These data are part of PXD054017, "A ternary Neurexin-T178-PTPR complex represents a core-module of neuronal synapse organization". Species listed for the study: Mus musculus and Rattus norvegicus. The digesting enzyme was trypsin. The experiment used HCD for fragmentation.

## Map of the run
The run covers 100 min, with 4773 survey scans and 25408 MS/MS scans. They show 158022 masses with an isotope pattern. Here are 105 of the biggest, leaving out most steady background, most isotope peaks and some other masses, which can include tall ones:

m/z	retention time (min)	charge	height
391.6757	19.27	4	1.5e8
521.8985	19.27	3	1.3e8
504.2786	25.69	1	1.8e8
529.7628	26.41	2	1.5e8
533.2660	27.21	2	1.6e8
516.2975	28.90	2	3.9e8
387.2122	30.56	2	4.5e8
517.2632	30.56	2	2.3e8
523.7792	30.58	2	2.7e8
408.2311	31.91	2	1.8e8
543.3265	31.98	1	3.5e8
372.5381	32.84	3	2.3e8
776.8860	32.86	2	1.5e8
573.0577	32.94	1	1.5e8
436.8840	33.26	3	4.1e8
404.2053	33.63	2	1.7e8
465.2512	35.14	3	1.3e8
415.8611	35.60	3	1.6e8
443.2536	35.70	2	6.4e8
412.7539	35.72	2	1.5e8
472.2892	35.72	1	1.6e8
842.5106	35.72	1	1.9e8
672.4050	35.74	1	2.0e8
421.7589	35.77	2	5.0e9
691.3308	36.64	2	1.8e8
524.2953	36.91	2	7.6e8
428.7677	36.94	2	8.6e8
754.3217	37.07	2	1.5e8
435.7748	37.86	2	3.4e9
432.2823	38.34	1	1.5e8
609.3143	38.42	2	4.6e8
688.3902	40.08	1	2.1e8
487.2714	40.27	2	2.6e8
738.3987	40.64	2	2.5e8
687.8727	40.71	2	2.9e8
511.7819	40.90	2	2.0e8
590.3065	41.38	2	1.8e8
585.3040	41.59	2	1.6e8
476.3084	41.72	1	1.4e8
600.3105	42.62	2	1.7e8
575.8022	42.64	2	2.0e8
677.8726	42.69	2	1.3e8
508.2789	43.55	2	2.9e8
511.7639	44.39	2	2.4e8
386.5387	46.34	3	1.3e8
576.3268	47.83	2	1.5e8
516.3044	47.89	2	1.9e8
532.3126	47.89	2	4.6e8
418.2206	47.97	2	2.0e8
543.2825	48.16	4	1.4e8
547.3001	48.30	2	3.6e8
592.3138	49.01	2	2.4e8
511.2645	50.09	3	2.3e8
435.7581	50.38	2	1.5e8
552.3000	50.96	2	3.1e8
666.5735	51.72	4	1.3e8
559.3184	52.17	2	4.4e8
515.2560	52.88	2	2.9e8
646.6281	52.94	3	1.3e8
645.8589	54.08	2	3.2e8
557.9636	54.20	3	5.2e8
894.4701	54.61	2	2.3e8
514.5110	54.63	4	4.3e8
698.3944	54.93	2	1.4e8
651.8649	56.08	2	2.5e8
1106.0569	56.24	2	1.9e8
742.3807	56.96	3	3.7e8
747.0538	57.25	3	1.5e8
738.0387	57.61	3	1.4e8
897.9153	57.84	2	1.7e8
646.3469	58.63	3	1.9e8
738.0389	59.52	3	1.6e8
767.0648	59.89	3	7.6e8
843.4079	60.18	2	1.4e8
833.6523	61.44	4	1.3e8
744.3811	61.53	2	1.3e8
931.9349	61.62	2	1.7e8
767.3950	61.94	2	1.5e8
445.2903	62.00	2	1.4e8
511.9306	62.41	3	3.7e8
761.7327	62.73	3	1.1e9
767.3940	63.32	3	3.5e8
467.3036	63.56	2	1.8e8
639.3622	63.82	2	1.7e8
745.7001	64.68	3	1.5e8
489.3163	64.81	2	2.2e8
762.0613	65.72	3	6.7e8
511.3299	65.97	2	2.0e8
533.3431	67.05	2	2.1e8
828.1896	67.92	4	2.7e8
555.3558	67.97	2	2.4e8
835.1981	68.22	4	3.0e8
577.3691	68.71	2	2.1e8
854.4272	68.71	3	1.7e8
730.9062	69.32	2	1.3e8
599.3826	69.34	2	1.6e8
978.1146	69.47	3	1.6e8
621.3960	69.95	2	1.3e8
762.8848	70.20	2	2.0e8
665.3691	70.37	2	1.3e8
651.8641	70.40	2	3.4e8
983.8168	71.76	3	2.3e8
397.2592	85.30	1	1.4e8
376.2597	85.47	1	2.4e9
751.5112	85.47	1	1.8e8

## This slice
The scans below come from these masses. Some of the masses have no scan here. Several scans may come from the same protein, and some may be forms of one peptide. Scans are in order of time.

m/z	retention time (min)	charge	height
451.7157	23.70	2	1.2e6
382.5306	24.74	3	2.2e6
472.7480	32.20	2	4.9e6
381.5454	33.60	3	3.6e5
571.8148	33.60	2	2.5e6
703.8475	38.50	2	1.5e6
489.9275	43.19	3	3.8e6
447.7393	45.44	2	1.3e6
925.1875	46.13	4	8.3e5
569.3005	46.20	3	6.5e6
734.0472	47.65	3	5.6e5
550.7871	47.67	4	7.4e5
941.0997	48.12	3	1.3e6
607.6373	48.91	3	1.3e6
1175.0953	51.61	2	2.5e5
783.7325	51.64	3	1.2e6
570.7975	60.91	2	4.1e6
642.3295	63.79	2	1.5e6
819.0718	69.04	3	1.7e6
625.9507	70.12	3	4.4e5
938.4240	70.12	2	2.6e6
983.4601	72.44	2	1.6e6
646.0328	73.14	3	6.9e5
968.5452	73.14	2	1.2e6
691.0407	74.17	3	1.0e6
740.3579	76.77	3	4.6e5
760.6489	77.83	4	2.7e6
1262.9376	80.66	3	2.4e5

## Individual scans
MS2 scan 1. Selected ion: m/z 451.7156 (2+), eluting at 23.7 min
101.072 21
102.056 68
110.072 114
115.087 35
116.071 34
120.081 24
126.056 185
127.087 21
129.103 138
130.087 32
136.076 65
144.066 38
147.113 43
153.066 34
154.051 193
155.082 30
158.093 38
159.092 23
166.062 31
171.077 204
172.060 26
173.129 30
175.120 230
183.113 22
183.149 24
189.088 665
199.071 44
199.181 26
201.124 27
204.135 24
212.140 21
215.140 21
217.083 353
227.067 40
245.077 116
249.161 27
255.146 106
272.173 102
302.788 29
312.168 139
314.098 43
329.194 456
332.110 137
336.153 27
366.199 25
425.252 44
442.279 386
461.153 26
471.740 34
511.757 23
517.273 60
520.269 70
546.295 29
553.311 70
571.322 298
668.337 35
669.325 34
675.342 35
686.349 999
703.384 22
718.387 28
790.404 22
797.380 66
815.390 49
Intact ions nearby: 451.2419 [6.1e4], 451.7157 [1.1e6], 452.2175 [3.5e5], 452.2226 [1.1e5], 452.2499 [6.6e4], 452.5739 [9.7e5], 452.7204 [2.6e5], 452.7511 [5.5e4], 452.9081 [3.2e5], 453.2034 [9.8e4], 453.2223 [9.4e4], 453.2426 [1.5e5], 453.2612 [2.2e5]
Interpreted peaks: 175.120 -> y1; 272.173 -> y2; 329.194 -> y3; 442.279 -> y4; 571.322 -> y5; 686.349 -> y6; 815.390 -> y7; 217.083 -> b2; 332.110 -> b3; 461.153 -> b4; 158.093 -> y1-NH3; 255.146 -> y2-NH3; 312.168 -> y3-NH3; 425.252 -> y4-NH3; 553.311 -> y5-H2O; 668.337 -> y6-H2O; 669.325 -> y6-NH3; 797.380 -> y7-H2O; 199.071 -> b2-H2O; 314.098 -> b3-H2O; 189.088 -> a2; 127.087 -> internal-GP-CO; 155.082 -> internal-GP; 227.067 -> internal-ED-H2O; 245.077 -> internal-ED; 102.056 -> immonium E
Peptide matches:
* SEDELGPR (99%)
From: Astrotactin-2 (Astn2, Q80Z10, Mus musculus)

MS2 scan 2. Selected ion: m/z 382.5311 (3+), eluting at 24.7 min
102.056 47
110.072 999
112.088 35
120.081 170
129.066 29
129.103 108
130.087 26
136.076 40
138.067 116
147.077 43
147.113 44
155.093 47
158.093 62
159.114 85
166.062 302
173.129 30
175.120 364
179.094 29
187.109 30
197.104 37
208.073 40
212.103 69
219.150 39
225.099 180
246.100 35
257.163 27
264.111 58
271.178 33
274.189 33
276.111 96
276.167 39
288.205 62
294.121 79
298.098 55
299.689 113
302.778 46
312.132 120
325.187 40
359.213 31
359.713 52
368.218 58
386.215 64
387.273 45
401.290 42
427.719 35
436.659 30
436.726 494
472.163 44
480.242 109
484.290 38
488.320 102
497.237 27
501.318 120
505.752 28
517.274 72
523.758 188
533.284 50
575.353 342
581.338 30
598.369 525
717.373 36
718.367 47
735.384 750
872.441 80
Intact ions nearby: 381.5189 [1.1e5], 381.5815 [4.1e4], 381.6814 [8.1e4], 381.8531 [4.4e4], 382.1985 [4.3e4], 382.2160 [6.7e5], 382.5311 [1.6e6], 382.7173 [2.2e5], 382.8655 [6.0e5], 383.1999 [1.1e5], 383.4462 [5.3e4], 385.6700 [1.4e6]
Interpreted peaks: 175.120 -> y1; 288.205 -> y2; 401.290 -> y3; 488.320 -> y4; 575.353 -> y5; 735.384 -> y6; 872.441 -> y7; 436.726 -> y7²⁺; 480.242 -> y8²⁺; 523.758 -> y9²⁺; 187.109 -> b2; 158.093 -> y1-NH3; 271.178 -> y2-NH3; 717.373 -> y6-H2O; 427.719 -> y7-H2O²⁺; 159.114 -> a2; 197.104 -> internal-SH-CO; 225.099 -> internal-SH; 294.121 -> internal-SSH-H2O; 298.098 -> internal-HC(+57.02); 312.132 -> internal-SSH; 472.163 -> internal-SSHC(+57.02); 110.072 -> immonium H; 112.088 -> immonium R-NH3
Peptide matches:
* VSSHC(+57.02)SSLLR (99%)
From: Astrotactin-2 (Astn2, Q80Z10, Mus musculus)

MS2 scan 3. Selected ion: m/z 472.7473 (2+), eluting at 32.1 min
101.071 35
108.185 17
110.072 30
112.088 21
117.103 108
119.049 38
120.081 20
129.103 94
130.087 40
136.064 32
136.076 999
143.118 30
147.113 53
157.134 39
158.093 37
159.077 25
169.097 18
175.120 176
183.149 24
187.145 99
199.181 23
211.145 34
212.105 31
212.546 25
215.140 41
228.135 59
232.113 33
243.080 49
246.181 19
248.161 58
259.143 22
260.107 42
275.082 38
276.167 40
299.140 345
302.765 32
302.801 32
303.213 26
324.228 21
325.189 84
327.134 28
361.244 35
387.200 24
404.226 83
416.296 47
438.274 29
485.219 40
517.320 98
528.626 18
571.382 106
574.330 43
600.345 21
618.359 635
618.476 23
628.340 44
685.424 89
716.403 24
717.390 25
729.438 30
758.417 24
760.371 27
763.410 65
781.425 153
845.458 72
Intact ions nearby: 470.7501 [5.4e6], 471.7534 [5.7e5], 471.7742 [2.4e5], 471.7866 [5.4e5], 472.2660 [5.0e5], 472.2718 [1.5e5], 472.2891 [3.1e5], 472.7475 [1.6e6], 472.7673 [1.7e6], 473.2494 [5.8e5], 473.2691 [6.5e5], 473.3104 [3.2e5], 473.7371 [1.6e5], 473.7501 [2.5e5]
Interpreted peaks: 175.120 -> y1; 276.167 -> y2; 404.226 -> y3; 517.320 -> y4; 618.359 -> y5; 781.425 -> y6; 327.134 -> b2; 158.093 -> y1-NH3; 259.143 -> y2-NH3; 387.200 -> y3-NH3; 600.345 -> y5-H2O; 763.410 -> y6-H2O; 299.140 -> a2; 187.145 -> internal-TI-CO; 215.140 -> internal-TI; 101.071 -> immonium Q; 112.088 -> immonium R-NH3; 136.076 -> immonium Y
Peptide matches:
* YYTIQTR (99%)
From: Protein sidekick-2 (Sdk2, Q6V4S5, Mus musculus)

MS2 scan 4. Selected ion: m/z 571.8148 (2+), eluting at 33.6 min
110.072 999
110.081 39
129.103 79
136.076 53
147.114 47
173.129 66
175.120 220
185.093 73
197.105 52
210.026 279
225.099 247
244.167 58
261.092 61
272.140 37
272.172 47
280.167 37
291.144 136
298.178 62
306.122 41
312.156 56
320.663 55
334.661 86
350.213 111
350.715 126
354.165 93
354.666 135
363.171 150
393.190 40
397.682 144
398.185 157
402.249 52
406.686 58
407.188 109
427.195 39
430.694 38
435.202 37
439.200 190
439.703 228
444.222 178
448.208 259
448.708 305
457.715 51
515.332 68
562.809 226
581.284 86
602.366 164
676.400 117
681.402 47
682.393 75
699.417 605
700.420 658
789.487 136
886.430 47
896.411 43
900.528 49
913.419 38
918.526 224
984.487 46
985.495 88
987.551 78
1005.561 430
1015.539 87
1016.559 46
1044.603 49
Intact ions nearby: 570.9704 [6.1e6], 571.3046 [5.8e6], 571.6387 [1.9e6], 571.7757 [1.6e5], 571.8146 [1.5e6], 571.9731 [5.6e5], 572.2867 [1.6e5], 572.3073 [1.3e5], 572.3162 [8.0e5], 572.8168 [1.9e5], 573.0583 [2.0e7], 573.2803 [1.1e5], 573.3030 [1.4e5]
Interpreted peaks: 175.120 -> y1; 676.400 -> y6; 789.487 -> y7; 918.526 -> y8; 1005.561 -> y9; 225.099 -> b2; 900.528 -> y8-H2O; 987.551 -> y9-H2O; 197.105 -> a2; 562.809 -> precursor-H2O²⁺; 110.072 -> immonium H
Peptide matches:
* HSELSTVTLR (99%)
From: Astrotactin-2 (Astn2, Q80Z10, Mus musculus)

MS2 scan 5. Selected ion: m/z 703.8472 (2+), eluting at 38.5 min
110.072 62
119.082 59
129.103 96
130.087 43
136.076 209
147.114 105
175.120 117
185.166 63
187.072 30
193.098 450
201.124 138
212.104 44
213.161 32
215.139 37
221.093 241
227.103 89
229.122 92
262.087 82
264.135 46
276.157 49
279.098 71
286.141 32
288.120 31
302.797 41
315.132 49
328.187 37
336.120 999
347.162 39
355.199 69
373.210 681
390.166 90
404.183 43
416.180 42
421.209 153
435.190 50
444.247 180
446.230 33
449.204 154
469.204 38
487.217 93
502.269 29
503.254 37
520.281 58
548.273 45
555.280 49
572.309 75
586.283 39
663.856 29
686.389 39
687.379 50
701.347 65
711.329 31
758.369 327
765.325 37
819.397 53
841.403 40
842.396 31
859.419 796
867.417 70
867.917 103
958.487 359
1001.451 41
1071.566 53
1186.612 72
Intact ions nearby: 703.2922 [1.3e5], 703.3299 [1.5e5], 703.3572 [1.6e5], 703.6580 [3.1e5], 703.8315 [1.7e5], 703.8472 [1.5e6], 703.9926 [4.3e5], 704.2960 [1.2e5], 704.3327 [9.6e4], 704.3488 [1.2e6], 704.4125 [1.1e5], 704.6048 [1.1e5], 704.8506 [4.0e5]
Interpreted peaks: 147.114 -> y1; 276.157 -> y2; 373.210 -> y3; 444.247 -> y4; 572.309 -> y5; 701.347 -> y6; 758.369 -> y7; 859.419 -> y8; 958.487 -> y9; 1071.566 -> y10; 221.093 -> b2; 336.120 -> b3; 449.204 -> b4; 548.273 -> b5; 129.103 -> y1-H2O; 130.087 -> y1-NH3; 355.199 -> y3-H2O; 555.280 -> y5-NH3; 841.403 -> y8-H2O; 842.396 -> y8-NH3; 421.209 -> y8-H2O²⁺; 193.098 -> a2; 520.281 -> a5; 185.166 -> internal-LV-CO; 187.072 -> internal-GE; 201.124 -> internal-VT; 213.161 -> internal-LV; 227.103 -> internal-PE; 279.098 -> internal-YD; 288.120 -> internal-TGE; 315.132 -> internal-GEQ; 328.187 -> internal-DLV; 416.180 -> internal-TGEQ; 136.076 -> immonium Y
Peptide matches:
* GYDLVTGEQAPEK (99%)
From: Astrotactin-2 (Astn2, Q80Z10, Mus musculus)

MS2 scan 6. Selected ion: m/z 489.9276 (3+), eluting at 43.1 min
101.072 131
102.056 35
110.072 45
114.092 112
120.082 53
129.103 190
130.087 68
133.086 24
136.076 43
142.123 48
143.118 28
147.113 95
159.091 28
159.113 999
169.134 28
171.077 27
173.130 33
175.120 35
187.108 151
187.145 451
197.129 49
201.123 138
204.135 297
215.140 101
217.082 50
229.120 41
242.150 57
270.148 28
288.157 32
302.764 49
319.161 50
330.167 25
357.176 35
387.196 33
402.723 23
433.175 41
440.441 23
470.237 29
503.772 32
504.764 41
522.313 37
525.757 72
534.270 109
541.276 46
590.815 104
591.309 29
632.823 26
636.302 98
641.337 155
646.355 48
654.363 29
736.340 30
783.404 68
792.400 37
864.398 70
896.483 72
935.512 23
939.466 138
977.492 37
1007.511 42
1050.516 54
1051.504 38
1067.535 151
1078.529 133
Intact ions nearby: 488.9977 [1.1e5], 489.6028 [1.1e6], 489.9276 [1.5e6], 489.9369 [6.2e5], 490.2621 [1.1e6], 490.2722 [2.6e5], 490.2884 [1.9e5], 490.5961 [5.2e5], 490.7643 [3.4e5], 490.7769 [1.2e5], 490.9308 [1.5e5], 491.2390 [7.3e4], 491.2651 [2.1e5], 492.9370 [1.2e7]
Interpreted peaks: 147.113 -> y1; 204.135 -> y2; 319.161 -> y3; 636.302 -> y6; 792.400 -> y7; 939.466 -> y8; 470.237 -> y8²⁺; 1067.535 -> y9; 534.270 -> y9²⁺; 590.815 -> y10²⁺; 641.337 -> y11²⁺; 187.108 -> b2; 288.157 -> b3; 632.823 -> b11²⁺; 129.103 -> y1-H2O; 130.087 -> y1-NH3; 1050.516 -> y9-NH3; 525.757 -> y9-NH3²⁺; 270.148 -> b3-H2O; 159.113 -> a2; 173.130 -> internal-VT-CO; 187.145 -> internal-TL-CO; 197.129 -> internal-TL-H2O; 201.123 -> internal-VT; 215.140 -> internal-TL; 242.150 -> internal-LQ; 433.175 -> internal-PGYD; 101.072 -> immonium Q; 120.082 -> immonium F; 136.076 -> immonium Y
Peptide matches:
* SVTLQFRPGYDGK (99%)
From: Protein sidekick-2 (Sdk2, Q6V4S5, Mus musculus)

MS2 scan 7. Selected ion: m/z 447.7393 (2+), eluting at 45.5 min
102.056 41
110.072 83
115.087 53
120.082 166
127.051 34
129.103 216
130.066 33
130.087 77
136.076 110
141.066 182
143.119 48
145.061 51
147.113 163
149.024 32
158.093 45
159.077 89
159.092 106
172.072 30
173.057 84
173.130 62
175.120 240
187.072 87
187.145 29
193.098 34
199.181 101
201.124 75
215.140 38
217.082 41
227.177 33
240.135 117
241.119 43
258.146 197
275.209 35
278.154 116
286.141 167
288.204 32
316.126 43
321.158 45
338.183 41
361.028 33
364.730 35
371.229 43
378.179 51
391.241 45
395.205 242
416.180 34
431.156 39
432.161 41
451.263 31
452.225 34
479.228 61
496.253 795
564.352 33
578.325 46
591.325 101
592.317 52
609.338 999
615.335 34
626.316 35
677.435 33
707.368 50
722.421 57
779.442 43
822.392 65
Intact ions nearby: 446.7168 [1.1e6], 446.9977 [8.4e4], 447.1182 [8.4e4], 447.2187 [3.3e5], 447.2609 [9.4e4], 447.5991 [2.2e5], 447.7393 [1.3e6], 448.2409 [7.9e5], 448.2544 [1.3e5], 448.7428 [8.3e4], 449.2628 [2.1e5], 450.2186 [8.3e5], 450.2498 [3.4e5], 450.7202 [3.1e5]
Interpreted peaks: 175.120 -> y1; 338.183 -> y2; 395.205 -> y3; 496.253 -> y4; 609.338 -> y5; 722.421 -> y6; 779.442 -> y7; 173.057 -> b2; 286.141 -> b3; 158.093 -> y1-NH3; 321.158 -> y2-NH3; 378.179 -> y3-NH3; 479.228 -> y4-NH3; 591.325 -> y5-H2O; 592.317 -> y5-NH3; 145.061 -> a2; 258.146 -> a3; 141.066 -> internal-TG-H2O; 159.077 -> internal-TG; 187.145 -> internal-LT-CO; 199.181 -> internal-IL-CO; 215.140 -> internal-LT; 227.177 -> internal-IL; 136.076 -> immonium Y
Peptide matches:
* N(+0.98)GILTGYR (99%)
From: Protein sidekick-2 (Sdk2, Q6V4S5, Mus musculus)

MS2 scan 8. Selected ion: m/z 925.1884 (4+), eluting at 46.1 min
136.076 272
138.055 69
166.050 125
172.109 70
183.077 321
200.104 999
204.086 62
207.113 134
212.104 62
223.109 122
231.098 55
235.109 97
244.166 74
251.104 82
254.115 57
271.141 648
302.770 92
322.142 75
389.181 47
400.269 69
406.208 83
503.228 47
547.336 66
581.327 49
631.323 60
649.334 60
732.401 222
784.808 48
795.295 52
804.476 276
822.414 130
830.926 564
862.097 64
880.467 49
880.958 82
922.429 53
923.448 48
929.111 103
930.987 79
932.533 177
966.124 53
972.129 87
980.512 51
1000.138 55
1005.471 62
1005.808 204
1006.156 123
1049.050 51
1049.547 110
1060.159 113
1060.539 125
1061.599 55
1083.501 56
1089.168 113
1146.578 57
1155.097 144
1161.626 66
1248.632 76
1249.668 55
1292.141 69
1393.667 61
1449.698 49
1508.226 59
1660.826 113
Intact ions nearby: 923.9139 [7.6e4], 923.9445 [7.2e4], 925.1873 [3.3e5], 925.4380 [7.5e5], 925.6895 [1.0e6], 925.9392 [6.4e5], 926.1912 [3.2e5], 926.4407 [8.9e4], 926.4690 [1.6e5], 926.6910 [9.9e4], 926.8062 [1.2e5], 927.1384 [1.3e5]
Interpreted peaks: 244.166 -> y2; 400.269 -> y3; 547.336 -> y4; 804.476 -> y7; 932.533 -> y8; 1161.626 -> y10; 581.327 -> y10²⁺; 1660.826 -> y15; 830.926 -> y15²⁺; 880.467 -> y16²⁺; 930.987 -> y17²⁺; 980.512 -> y18²⁺; 1049.050 -> y19²⁺; 1155.097 -> y21²⁺; 1005.471 -> y28³⁺; 200.104 -> b2; 271.141 -> b3; 822.414 -> y15-NH3²⁺; 1146.578 -> y21-NH3²⁺; 183.077 -> b2-NH3; 254.115 -> b3-NH3; 503.228 -> b5-H2O; 172.109 -> a2; 207.113 -> internal-AY-CO; 212.104 -> internal-PN; 223.109 -> internal-YS-CO; 231.098 -> internal-TE; 235.109 -> internal-AY; 251.104 -> internal-YS; 322.142 -> internal-AYS; 649.334 -> internal-PDHVTV; 136.076 -> immonium Y; 1005.808 -> y28³⁺ M+1; 1049.547 -> y19²⁺ M+1
Peptide matches:
* AQAYSYTESDSGEPDHVTVPNSNSTQQGSLFRPK (90%)
From: Protein sidekick-2 (Sdk2, Q6V4S5, Mus musculus)

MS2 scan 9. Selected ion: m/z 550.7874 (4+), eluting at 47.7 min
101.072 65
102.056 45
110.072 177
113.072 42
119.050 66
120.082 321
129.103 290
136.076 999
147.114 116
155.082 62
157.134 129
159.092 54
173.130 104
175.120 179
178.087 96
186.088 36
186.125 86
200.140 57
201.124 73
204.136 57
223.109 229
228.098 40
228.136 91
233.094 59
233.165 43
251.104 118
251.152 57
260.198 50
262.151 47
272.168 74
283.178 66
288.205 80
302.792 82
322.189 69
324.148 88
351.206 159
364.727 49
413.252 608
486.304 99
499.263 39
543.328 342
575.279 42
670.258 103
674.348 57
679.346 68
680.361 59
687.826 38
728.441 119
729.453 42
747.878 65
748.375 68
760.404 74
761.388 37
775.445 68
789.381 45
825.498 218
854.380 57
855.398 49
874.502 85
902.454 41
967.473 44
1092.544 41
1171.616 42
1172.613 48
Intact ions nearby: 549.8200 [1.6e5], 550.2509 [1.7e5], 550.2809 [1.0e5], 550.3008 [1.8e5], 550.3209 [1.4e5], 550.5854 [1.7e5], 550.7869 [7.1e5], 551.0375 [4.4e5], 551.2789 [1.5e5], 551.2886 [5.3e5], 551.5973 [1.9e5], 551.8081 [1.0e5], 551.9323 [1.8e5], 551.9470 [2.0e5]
Interpreted peaks: 175.120 -> y1; 486.304 -> y4; 543.328 -> y5; 272.168 -> y5²⁺; 728.441 -> y7; 364.727 -> y7²⁺; 825.498 -> y8; 413.252 -> y8²⁺; 1171.616 -> y12; 679.346 -> y13²⁺; 747.878 -> y14²⁺; 251.104 -> b2; 186.125 -> y3-H2O²⁺; 233.094 -> b2-H2O; 575.279 -> b6-H2O; 223.109 -> a2; 155.082 -> internal-PG; 251.152 -> internal-IH; 283.178 -> internal-PGK; 322.189 -> internal-AIH; 324.148 -> internal-HW; 110.072 -> immonium H; 136.076 -> immonium Y; 159.092 -> immonium W; 748.375 -> y14²⁺ M+1; 1172.613 -> y12 M+1
Peptide matches:
* YSSAIAIHWSSGDPGKGPITR (90%)
From: Protein sidekick-2 (Sdk2, Q6V4S5, Mus musculus)

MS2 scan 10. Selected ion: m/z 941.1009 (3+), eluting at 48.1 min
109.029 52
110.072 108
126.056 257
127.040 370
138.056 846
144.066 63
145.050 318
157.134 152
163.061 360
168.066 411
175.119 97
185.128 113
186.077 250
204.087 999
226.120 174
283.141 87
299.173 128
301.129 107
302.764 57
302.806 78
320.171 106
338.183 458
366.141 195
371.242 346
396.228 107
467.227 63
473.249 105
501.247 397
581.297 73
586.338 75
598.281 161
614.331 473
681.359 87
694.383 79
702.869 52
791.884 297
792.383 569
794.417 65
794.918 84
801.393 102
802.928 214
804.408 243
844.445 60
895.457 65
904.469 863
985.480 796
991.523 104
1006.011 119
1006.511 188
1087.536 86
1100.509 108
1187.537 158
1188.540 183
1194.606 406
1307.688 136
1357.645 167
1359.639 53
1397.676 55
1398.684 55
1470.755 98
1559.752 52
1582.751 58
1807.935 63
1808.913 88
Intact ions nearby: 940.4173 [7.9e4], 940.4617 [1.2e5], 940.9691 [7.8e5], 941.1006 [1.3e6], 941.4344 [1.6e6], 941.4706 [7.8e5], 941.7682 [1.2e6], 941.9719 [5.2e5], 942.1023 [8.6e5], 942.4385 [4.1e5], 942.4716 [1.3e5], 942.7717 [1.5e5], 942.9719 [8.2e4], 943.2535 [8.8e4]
Interpreted peaks: 175.119 -> y1; 467.227 -> y3; 681.359 -> y5; 991.523 -> y8; 702.869 -> y11²⁺; 338.183 -> b3; 501.247 -> b4; 614.331 -> b5; 320.171 -> b3-H2O; 473.249 -> a4; 586.338 -> a5; 138.056 -> HexNAc fragment; 144.066 -> HexNAc fragment; 168.066 -> HexNAc-2H2O; 186.077 -> HexNAc-H2O; 204.087 -> HexNAc; 366.141 -> HexHexNAc; 802.928 -> Y0²⁺; 904.469 -> Y1²⁺; 1006.011 -> Y2²⁺; 1807.935 -> Y1; 301.129 -> internal-HY; 110.072 -> immonium H; 1006.511 -> Y2²⁺ M+1
Peptide matches:
* VTHYLPNVTLEYR with an N-glycan of about 1216 Da, composition not settled (90%)
From: Protein sidekick-2 (Sdk2, Q6V4S5, Mus musculus)

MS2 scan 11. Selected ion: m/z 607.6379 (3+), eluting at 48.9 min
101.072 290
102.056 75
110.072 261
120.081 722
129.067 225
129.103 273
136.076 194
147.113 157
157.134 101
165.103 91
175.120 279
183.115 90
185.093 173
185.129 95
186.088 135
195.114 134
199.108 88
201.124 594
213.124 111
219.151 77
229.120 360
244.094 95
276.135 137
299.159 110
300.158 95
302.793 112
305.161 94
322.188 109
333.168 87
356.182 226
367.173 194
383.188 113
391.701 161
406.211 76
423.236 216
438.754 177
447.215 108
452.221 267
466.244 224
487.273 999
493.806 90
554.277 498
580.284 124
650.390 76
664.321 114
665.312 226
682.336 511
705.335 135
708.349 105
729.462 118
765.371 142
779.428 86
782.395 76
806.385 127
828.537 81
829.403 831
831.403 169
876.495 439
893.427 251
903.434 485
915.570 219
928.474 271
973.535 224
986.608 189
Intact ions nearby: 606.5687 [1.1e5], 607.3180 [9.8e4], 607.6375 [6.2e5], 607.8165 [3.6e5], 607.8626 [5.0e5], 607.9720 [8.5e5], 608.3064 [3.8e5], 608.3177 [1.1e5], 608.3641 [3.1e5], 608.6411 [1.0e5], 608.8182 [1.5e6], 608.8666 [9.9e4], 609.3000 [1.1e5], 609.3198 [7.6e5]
Interpreted peaks: 175.120 -> y1; 322.188 -> y2; 423.236 -> y3; 554.277 -> y4; 682.336 -> y5; 829.403 -> y6; 928.474 -> y7; 367.173 -> b3; 466.244 -> b4; 580.284 -> b5; 708.349 -> b6; 765.371 -> b7; 383.188 -> b7²⁺; 893.427 -> b8; 447.215 -> b8²⁺; 305.161 -> y2-NH3; 406.211 -> y3-NH3; 664.321 -> y5-H2O; 665.312 -> y5-NH3; 101.072 -> immonium Q; 110.072 -> immonium H; 120.081 -> immonium F
Peptide matches:
* TQHVNQGQVFQMTFR (99%)
From: Astrotactin-2 (Astn2, Q80Z10, Mus musculus)

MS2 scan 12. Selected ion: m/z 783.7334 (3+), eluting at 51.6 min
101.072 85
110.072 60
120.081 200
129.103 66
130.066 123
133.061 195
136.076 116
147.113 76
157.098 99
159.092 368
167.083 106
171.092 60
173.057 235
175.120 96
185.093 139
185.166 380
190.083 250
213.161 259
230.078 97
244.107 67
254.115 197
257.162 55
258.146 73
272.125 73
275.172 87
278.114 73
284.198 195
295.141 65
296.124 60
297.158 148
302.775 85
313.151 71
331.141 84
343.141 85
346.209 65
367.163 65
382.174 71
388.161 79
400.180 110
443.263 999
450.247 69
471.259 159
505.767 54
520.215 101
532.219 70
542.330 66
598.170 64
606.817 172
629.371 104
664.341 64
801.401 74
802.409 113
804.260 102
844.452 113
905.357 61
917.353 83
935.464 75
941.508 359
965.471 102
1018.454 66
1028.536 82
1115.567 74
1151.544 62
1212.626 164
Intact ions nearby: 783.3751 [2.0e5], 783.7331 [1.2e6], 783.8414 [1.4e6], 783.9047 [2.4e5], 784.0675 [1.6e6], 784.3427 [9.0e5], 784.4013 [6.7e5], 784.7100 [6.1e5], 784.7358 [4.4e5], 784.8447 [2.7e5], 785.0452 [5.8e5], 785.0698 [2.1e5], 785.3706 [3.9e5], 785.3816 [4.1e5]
Interpreted peaks: 147.113 -> y1; 275.172 -> y2; 346.209 -> y3; 443.263 -> y4; 542.330 -> y5; 629.371 -> y6; 844.452 -> y8; 941.508 -> y9; 471.259 -> y9²⁺; 1028.536 -> y10; 1115.567 -> y11; 1212.626 -> y12; 606.817 -> y12²⁺; 213.161 -> b2; 284.198 -> b3; 129.103 -> y1-H2O; 257.162 -> y2-H2O; 258.146 -> y2-NH3; 505.767 -> y10-H2O²⁺; 185.166 -> a2; 157.098 -> internal-PS-CO; 167.083 -> internal-PS-H2O; 185.093 -> internal-PS; 230.078 -> internal-ND; 254.115 -> internal-PSS-H2O; 272.125 -> internal-PSS; 295.141 -> internal-PSQ-H2O; 297.158 -> internal-PAQ; 313.151 -> internal-PSQ; 101.072 -> immonium Q; 120.081 -> immonium F; 136.076 -> immonium Y
Peptide matches:
* VIAVNDYGFGTPSSPSQSVPAQK (99%)
From: Protein sidekick-2 (Sdk2, Q6V4S5, Mus musculus)

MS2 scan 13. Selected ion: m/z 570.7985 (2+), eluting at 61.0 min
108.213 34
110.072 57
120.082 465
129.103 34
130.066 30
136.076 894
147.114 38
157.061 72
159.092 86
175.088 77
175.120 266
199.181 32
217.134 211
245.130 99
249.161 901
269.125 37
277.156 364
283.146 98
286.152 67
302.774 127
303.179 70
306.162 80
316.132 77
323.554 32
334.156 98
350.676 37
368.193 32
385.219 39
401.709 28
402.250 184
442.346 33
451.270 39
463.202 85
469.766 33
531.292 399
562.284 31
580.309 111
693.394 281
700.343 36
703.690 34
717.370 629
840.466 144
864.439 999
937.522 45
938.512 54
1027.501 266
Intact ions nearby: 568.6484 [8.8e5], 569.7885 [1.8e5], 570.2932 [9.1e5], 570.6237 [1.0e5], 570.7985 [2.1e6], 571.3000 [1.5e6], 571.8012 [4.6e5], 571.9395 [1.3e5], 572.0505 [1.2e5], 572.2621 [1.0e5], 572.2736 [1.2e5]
Interpreted peaks: 175.120 -> y1; 303.179 -> y2; 402.250 -> y3; 531.292 -> y4; 717.370 -> y5; 864.439 -> y6; 1027.501 -> y7; 277.156 -> b2; 286.152 -> y2-NH3; 385.219 -> y3-NH3; 700.343 -> y5-NH3; 350.676 -> y5-NH3²⁺; 249.161 -> a2; 562.284 -> precursor-NH3²⁺; 306.162 -> internal-FW-CO; 316.132 -> internal-WE; 334.156 -> internal-FW; 463.202 -> internal-FWE; 120.082 -> immonium F; 136.076 -> immonium Y; 159.092 -> immonium W
Peptide matches:
* IYFWEVQR (99%)
From: Protein sidekick-2 (Sdk2, Q6V4S5, Mus musculus)

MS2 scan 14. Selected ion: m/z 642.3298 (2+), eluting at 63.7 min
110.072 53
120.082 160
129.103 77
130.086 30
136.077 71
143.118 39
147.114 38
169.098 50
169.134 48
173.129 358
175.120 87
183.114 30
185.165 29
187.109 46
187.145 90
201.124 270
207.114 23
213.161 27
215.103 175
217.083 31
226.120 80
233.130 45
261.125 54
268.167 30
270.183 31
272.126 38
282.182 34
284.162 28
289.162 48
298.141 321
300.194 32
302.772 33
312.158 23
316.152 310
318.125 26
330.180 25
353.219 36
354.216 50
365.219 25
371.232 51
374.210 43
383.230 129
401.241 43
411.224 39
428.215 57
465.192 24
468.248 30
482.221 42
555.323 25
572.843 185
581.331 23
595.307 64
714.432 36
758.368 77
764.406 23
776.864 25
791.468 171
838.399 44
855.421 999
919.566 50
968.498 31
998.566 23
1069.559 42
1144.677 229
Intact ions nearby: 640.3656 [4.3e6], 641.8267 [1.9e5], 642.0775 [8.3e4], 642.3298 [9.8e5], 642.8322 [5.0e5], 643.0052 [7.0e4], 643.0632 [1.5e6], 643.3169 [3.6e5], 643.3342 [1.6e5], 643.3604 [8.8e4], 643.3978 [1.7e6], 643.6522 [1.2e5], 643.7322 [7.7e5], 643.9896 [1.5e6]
Interpreted peaks: 175.120 -> y1; 482.221 -> y3; 595.307 -> y4; 758.368 -> y5; 855.421 -> y6; 428.215 -> y6²⁺; 968.498 -> y7; 1069.559 -> y8; 215.103 -> b2; 316.152 -> b3; 318.125 -> y2-NH3; 465.192 -> y3-NH3; 838.399 -> y6-NH3; 298.141 -> b3-H2O; 411.224 -> b4-H2O; 187.109 -> a2; 217.083 -> internal-DT; 233.130 -> internal-PY-CO; 261.125 -> internal-PY; 374.210 -> internal-IPY; 120.082 -> immonium F; 136.077 -> immonium Y
Peptide matches:
* VDTIPYLFC(+57.02)R (99%)
From: Astrotactin-2 (Astn2, Q80Z10, Mus musculus)
Probable second peptide in the scan: SLVTVLGIPQKPIITGYK/3 at m/z 643.06, with 147.114 -> y1; 201.124 -> b2; 300.194 -> b3; 401.241 -> b4; 468.248 -> y4; 581.331 -> y5; 791.468 -> y7; 919.566 -> y8; 1144.677 -> y10

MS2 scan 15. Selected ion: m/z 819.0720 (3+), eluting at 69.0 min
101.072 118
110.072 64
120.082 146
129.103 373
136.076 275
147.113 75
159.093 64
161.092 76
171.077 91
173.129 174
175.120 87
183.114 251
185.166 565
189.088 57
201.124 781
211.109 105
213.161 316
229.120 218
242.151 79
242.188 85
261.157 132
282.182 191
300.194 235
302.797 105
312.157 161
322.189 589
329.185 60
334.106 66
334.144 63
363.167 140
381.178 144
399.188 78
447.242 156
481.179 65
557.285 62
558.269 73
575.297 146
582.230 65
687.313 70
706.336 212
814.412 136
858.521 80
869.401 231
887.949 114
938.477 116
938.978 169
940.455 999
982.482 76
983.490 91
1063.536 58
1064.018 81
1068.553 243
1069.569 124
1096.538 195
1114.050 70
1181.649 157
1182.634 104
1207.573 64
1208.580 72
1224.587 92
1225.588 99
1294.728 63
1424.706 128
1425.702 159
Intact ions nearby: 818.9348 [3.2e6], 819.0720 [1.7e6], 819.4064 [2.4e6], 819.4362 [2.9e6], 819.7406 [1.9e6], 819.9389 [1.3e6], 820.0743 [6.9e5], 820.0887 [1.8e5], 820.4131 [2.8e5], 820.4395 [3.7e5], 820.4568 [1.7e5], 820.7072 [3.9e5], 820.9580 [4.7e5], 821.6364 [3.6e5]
Interpreted peaks: 175.120 -> y1; 322.189 -> y2; 687.313 -> y5; 940.455 -> y8; 1068.553 -> y9; 1181.649 -> y10; 1294.728 -> y11; 814.412 -> y14²⁺; 887.949 -> y15²⁺; 938.477 -> y16²⁺; 1063.536 -> y18²⁺; 1114.050 -> y19²⁺; 229.120 -> b2; 211.109 -> b2-H2O; 312.157 -> b3-H2O; 399.188 -> b4-H2O; 201.124 -> a2; 161.092 -> internal-TS-CO; 171.077 -> internal-TS-H2O; 189.088 -> internal-TS; 242.188 -> internal-LK; 334.106 -> internal-SMD; 481.179 -> internal-FSMD; 120.082 -> immonium F; 136.076 -> immonium Y; 938.978 -> y16²⁺ M+1
Peptide matches:
* EVTSYTFSMDILKPGVSYDFR (99%)
From: Protein sidekick-2 (Sdk2, Q6V4S5, Mus musculus)
Probable second peptide in the scan: LVSLQNLYMQWNK/2 at m/z 818.94, with 147.113 -> y1; 213.161 -> b2; 261.157 -> y2; 300.194 -> b3; 575.297 -> y4; 706.336 -> y5; 869.401 -> y6; 982.482 -> y7; 1096.538 -> y8; 1224.587 -> y9; 1424.706 -> y11

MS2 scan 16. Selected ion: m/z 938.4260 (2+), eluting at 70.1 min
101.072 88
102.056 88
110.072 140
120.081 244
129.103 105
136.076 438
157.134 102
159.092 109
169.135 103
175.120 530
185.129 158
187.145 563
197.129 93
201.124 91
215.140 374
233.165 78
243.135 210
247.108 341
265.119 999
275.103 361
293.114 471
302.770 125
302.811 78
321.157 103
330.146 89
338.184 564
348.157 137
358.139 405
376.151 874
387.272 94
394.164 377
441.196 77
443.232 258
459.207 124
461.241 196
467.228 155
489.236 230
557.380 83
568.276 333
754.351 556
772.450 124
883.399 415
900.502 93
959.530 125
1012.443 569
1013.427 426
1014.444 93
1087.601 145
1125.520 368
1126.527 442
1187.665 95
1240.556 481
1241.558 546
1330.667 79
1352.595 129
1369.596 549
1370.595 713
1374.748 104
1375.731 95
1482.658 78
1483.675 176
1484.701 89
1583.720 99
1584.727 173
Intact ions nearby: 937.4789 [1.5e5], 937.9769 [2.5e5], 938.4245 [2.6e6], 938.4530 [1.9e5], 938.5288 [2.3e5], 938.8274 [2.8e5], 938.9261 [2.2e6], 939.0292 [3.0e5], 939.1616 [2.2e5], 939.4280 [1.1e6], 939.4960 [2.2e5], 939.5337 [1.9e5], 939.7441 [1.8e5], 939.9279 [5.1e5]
Interpreted peaks: 175.120 -> y1; 338.184 -> y2; 467.228 -> y3; 568.276 -> y4; 754.351 -> y5; 883.399 -> y6; 1012.443 -> y7; 1125.520 -> y8; 1240.556 -> y9; 1369.596 -> y10; 1583.720 -> y12; 293.114 -> b2; 394.164 -> b3; 321.157 -> y2-NH3; 275.103 -> b2-H2O; 376.151 -> b3-H2O; 489.236 -> b4-H2O; 102.056 -> a1; 265.119 -> a2; 187.145 -> internal-TI-CO; 197.129 -> internal-TI-H2O; 215.140 -> internal-TI; 243.135 -> internal-IE; 459.207 -> internal-TIED; 136.076 -> immonium Y; 159.092 -> immonium W; 1126.527 -> y8 M+1; 1241.558 -> y9 M+1; 1370.595 -> y10 M+1; 1584.727 -> y12 M+1
Peptide matches:
* EYTIEDLEEWTEYR (99%)
From: Protein sidekick-2 (Sdk2, Q6V4S5, Mus musculus)

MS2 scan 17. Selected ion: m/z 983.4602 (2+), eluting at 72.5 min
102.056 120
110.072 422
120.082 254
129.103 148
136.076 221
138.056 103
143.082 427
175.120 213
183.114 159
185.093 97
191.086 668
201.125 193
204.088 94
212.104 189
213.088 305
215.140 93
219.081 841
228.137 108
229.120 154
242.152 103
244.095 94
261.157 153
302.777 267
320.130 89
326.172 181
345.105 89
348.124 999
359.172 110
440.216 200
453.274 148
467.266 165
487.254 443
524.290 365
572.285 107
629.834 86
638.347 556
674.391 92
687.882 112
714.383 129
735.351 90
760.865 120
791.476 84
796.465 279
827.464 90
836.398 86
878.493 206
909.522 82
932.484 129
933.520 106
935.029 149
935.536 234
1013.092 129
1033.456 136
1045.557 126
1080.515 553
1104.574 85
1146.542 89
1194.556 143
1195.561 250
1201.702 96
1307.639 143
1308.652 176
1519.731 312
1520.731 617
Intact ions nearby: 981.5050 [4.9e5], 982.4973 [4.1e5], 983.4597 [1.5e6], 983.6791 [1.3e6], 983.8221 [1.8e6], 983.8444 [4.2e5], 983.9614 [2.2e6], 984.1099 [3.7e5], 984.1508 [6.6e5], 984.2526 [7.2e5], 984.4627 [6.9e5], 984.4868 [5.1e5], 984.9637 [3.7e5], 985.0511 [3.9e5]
Interpreted peaks: 175.120 -> y1; 572.285 -> y4; 735.351 -> y5; 836.398 -> y6; 1080.515 -> y8; 1194.556 -> y9; 1307.639 -> y10; 1519.731 -> y12; 219.081 -> b2; 348.124 -> b3; 191.086 -> a2; 320.130 -> a3; 326.172 -> internal-EVP; 359.172 -> internal-NPF; 440.216 -> internal-PDLN; 102.056 -> immonium E; 120.082 -> immonium F; 136.076 -> immonium Y; 1308.652 -> y10 M+1
Peptide matches:
* SMEVPDLNPFTYYSFR (99%)
From: Protein sidekick-2 (Sdk2, Q6V4S5, Mus musculus)

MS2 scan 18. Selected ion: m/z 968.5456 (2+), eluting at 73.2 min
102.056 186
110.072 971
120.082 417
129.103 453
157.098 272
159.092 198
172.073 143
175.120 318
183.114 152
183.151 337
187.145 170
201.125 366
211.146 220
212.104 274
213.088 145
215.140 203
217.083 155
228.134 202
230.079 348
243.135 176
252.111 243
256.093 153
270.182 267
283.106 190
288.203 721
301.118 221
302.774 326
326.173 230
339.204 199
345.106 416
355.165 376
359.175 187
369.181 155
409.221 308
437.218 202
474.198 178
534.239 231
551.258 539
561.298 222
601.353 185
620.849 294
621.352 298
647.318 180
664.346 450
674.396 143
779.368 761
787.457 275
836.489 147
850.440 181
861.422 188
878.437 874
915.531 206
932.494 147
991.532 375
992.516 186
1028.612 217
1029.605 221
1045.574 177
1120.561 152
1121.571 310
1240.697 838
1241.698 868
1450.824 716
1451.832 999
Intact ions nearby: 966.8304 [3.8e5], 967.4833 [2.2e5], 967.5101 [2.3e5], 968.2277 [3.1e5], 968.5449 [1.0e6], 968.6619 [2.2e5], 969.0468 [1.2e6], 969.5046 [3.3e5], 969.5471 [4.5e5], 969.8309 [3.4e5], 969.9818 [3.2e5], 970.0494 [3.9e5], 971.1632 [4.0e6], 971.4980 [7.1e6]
Interpreted peaks: 175.120 -> y1; 288.203 -> y2; 561.298 -> y5; 674.396 -> y6; 787.457 -> y7; 915.531 -> y8; 1028.612 -> y9; 1240.697 -> y11; 620.849 -> y11²⁺; 1450.824 -> y13; 157.098 -> b2; 270.182 -> b3; 339.204 -> b4-H2O; 129.103 -> a2; 326.173 -> internal-LPD; 102.056 -> immonium E; 621.352 -> y11²⁺ M+1; 1241.698 -> y11 M+1; 1451.832 -> y13 M+1
Peptide matches:
* GVLSEPLPDLQLLTGDIR (99%)
From: Astrotactin-2 (Astn2, Q80Z10, Mus musculus)

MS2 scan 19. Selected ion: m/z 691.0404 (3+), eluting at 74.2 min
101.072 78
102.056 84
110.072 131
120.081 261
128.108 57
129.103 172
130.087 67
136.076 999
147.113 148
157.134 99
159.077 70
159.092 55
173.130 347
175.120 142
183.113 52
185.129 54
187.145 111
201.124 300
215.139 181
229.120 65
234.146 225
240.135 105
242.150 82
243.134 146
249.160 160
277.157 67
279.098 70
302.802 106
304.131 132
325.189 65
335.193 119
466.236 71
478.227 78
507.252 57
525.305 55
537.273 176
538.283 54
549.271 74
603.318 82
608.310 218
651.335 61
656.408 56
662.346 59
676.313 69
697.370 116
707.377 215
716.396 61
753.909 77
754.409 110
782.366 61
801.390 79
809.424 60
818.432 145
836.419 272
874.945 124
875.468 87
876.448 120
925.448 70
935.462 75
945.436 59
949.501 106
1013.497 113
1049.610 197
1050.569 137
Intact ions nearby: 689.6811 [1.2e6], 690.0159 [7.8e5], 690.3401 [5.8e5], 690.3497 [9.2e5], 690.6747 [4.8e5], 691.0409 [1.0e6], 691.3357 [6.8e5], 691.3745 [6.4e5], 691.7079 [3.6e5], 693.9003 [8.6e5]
Interpreted peaks: 147.113 -> y1; 234.146 -> y2; 335.193 -> y3; 466.236 -> y4; 537.273 -> y5; 608.310 -> y6; 707.377 -> y7; 836.419 -> y8; 949.501 -> y9; 201.124 -> b2; 656.408 -> b7; 129.103 -> y1-H2O; 130.087 -> y1-NH3; 183.113 -> b2-H2O; 240.135 -> b3-H2O; 525.305 -> b6-H2O; 173.130 -> a2; 157.134 -> internal-AL-CO; 159.077 -> internal-TG; 185.129 -> internal-AL; 187.145 -> internal-LT-CO; 215.139 -> internal-LT; 229.120 -> internal-EV; 242.150 -> internal-VAA; 243.134 -> internal-IE; 102.056 -> immonium E; 136.076 -> immonium Y
Peptide matches:
* VTGLTALTTYTIEVAAMTSK (99%)
From: Protein sidekick-2 (Sdk2, Q6V4S5, Mus musculus)

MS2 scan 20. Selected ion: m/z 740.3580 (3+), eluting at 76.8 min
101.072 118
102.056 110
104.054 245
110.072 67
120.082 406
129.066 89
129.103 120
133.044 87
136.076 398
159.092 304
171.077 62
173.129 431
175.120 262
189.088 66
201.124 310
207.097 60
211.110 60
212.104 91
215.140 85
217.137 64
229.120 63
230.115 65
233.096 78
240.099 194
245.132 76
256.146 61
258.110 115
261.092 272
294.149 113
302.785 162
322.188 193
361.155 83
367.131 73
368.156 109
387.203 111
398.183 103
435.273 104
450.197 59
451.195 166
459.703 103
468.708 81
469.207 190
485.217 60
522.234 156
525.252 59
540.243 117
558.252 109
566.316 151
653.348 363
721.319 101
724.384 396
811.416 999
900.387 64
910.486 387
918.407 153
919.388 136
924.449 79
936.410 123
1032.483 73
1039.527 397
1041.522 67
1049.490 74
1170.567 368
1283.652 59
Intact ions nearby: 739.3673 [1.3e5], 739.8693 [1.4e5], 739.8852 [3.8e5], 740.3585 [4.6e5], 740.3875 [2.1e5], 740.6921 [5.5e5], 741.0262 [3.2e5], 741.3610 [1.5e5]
Interpreted peaks: 175.120 -> y1; 322.188 -> y2; 435.273 -> y3; 566.316 -> y4; 653.348 -> y5; 724.384 -> y6; 811.416 -> y7; 910.486 -> y8; 1039.527 -> y9; 1170.567 -> y10; 1283.652 -> y11; 258.110 -> b2; 558.252 -> b5; 721.319 -> b6; 936.410 -> b8; 1049.490 -> b9; 240.099 -> b2-H2O; 368.156 -> b3-H2O; 469.207 -> b4-H2O; 540.243 -> b5-H2O; 918.407 -> b8-H2O; 919.388 -> b8-NH3; 102.056 -> a1; 230.115 -> a2; 201.124 -> internal-EV-CO; 211.110 -> internal-EV-H2O; 215.140 -> internal-TL; 217.137 -> internal-LM-CO; 229.120 -> internal-EV; 233.096 -> internal-ME-CO; 245.132 -> internal-LM; 261.092 -> internal-ME; 450.197 -> internal-TAYN; 101.072 -> immonium Q; 104.054 -> immonium M; 120.082 -> immonium F; 136.076 -> immonium Y
Peptide matches:
* EQQTAYNTLMEVSASMLFR (99%)
From: Astrotactin-2 (Astn2, Q80Z10, Mus musculus)

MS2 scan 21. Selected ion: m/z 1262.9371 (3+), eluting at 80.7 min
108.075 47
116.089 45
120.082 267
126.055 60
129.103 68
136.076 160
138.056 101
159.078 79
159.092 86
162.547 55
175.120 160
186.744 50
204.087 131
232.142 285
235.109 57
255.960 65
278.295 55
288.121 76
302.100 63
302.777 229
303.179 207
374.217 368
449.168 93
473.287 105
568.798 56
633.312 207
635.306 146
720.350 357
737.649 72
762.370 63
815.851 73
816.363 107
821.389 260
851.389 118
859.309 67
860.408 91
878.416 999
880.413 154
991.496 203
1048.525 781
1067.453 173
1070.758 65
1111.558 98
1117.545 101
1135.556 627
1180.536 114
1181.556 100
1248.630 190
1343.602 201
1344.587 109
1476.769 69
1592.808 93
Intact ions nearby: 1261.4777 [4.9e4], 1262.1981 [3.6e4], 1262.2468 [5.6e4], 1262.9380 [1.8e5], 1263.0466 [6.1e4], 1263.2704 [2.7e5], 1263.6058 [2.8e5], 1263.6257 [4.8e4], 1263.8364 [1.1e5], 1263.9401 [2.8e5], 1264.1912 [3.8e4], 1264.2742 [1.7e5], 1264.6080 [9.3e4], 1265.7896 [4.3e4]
Interpreted peaks: 175.120 -> y1; 232.142 -> y2; 303.179 -> y3; 374.217 -> y4; 473.287 -> y5; 633.312 -> y6; 720.350 -> y7; 821.389 -> y8; 878.416 -> y9; 991.496 -> y10; 1048.525 -> y11; 1135.556 -> y12; 1248.630 -> y13; 1476.769 -> y15; 635.306 -> b5; 851.389 -> b7; 1067.453 -> b9; 1180.536 -> b10; 1343.602 -> b11; 815.851 -> b14²⁺; 860.408 -> y9-H2O; 1117.545 -> y12-H2O; 159.078 -> internal-TG; 235.109 -> internal-SF; 288.121 -> internal-TGE; 302.100 -> internal-ADD; 449.168 -> internal-FADD; 120.082 -> immonium F; 136.076 -> immonium Y
Peptide matches:
* KVDEYTDTDLYTGEFLSFADDLLSGLGTSC(+57.02)VAAGR (99%)
From: Astrotactin-2 (Astn2, Q80Z10, Mus musculus)

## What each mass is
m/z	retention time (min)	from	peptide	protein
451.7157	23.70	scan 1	SEDELGPR	Astn2
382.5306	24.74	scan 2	VSSHC(+57.02)SSLLR	Astn2
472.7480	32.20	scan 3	YYTIQTR	Sdk2
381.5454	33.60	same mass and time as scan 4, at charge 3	HSELSTVTLR	Astn2
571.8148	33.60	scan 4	HSELSTVTLR	Astn2
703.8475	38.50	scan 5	GYDLVTGEQAPEK	Astn2
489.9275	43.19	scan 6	SVTLQFRPGYDGK	Sdk2
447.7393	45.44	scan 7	N(+0.98)GILTGYR	Sdk2
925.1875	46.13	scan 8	AQAYSYTESDSGEPDHVTVPNSNSTQQGSLFRPK	Sdk2
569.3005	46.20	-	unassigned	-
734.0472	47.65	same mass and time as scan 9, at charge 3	YSSAIAIHWSSGDPGKGPITR	Sdk2
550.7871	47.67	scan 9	YSSAIAIHWSSGDPGKGPITR	Sdk2
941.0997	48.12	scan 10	VTHYLPNVTLEYR carrying about 1216 Da of N-glycan of unsettled composition	Sdk2
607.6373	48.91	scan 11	TQHVNQGQVFQMTFR	Astn2
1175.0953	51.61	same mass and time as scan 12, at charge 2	VIAVNDYGFGTPSSPSQSVPAQK	Sdk2
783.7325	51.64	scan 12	VIAVNDYGFGTPSSPSQSVPAQK	Sdk2
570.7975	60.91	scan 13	IYFWEVQR	Sdk2
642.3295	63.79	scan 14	VDTIPYLFC(+57.02)R	Astn2
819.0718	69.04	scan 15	EVTSYTFSMDILKPGVSYDFR	Sdk2
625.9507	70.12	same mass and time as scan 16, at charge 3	EYTIEDLEEWTEYR	Sdk2
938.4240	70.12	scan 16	EYTIEDLEEWTEYR	Sdk2
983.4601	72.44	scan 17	SMEVPDLNPFTYYSFR	Sdk2
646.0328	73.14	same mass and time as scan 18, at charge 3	GVLSEPLPDLQLLTGDIR	Astn2
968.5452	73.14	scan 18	GVLSEPLPDLQLLTGDIR	Astn2
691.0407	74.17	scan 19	VTGLTALTTYTIEVAAMTSK	Sdk2
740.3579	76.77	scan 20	EQQTAYNTLMEVSASMLFR	Astn2
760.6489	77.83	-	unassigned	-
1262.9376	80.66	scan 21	KVDEYTDTDLYTGEFLSFADDLLSGLGTSC(+57.02)VAAGR	Astn2

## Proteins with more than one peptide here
- Scans 1, 2, 4, 5, 11, 14, 18, 20 and 21: 9 peptides of Astrotactin-2 (Astn2, Q80Z10, Mus musculus). These scans cover residues 582-594, 798-812, 840-857, 1120-1154, 1191-1200, 1230-1248, 1267-1274, 1286-1295 and 1303-1312 of its 1352 residues.
- Scans 3, 6, 7, 8, 9, 10, 12, 13, 15, 16, 17 and 19: 12 peptides of Protein sidekick-2 (Sdk2, Q6V4S5, Mus musculus). These scans cover residues 926-933, 946-978, 1012-1024, 1059-1074, 1163-1176, 1438-1444, 1665-1672, 1840-1860, 1883-1926 and 2101-2134 of its 2176 residues.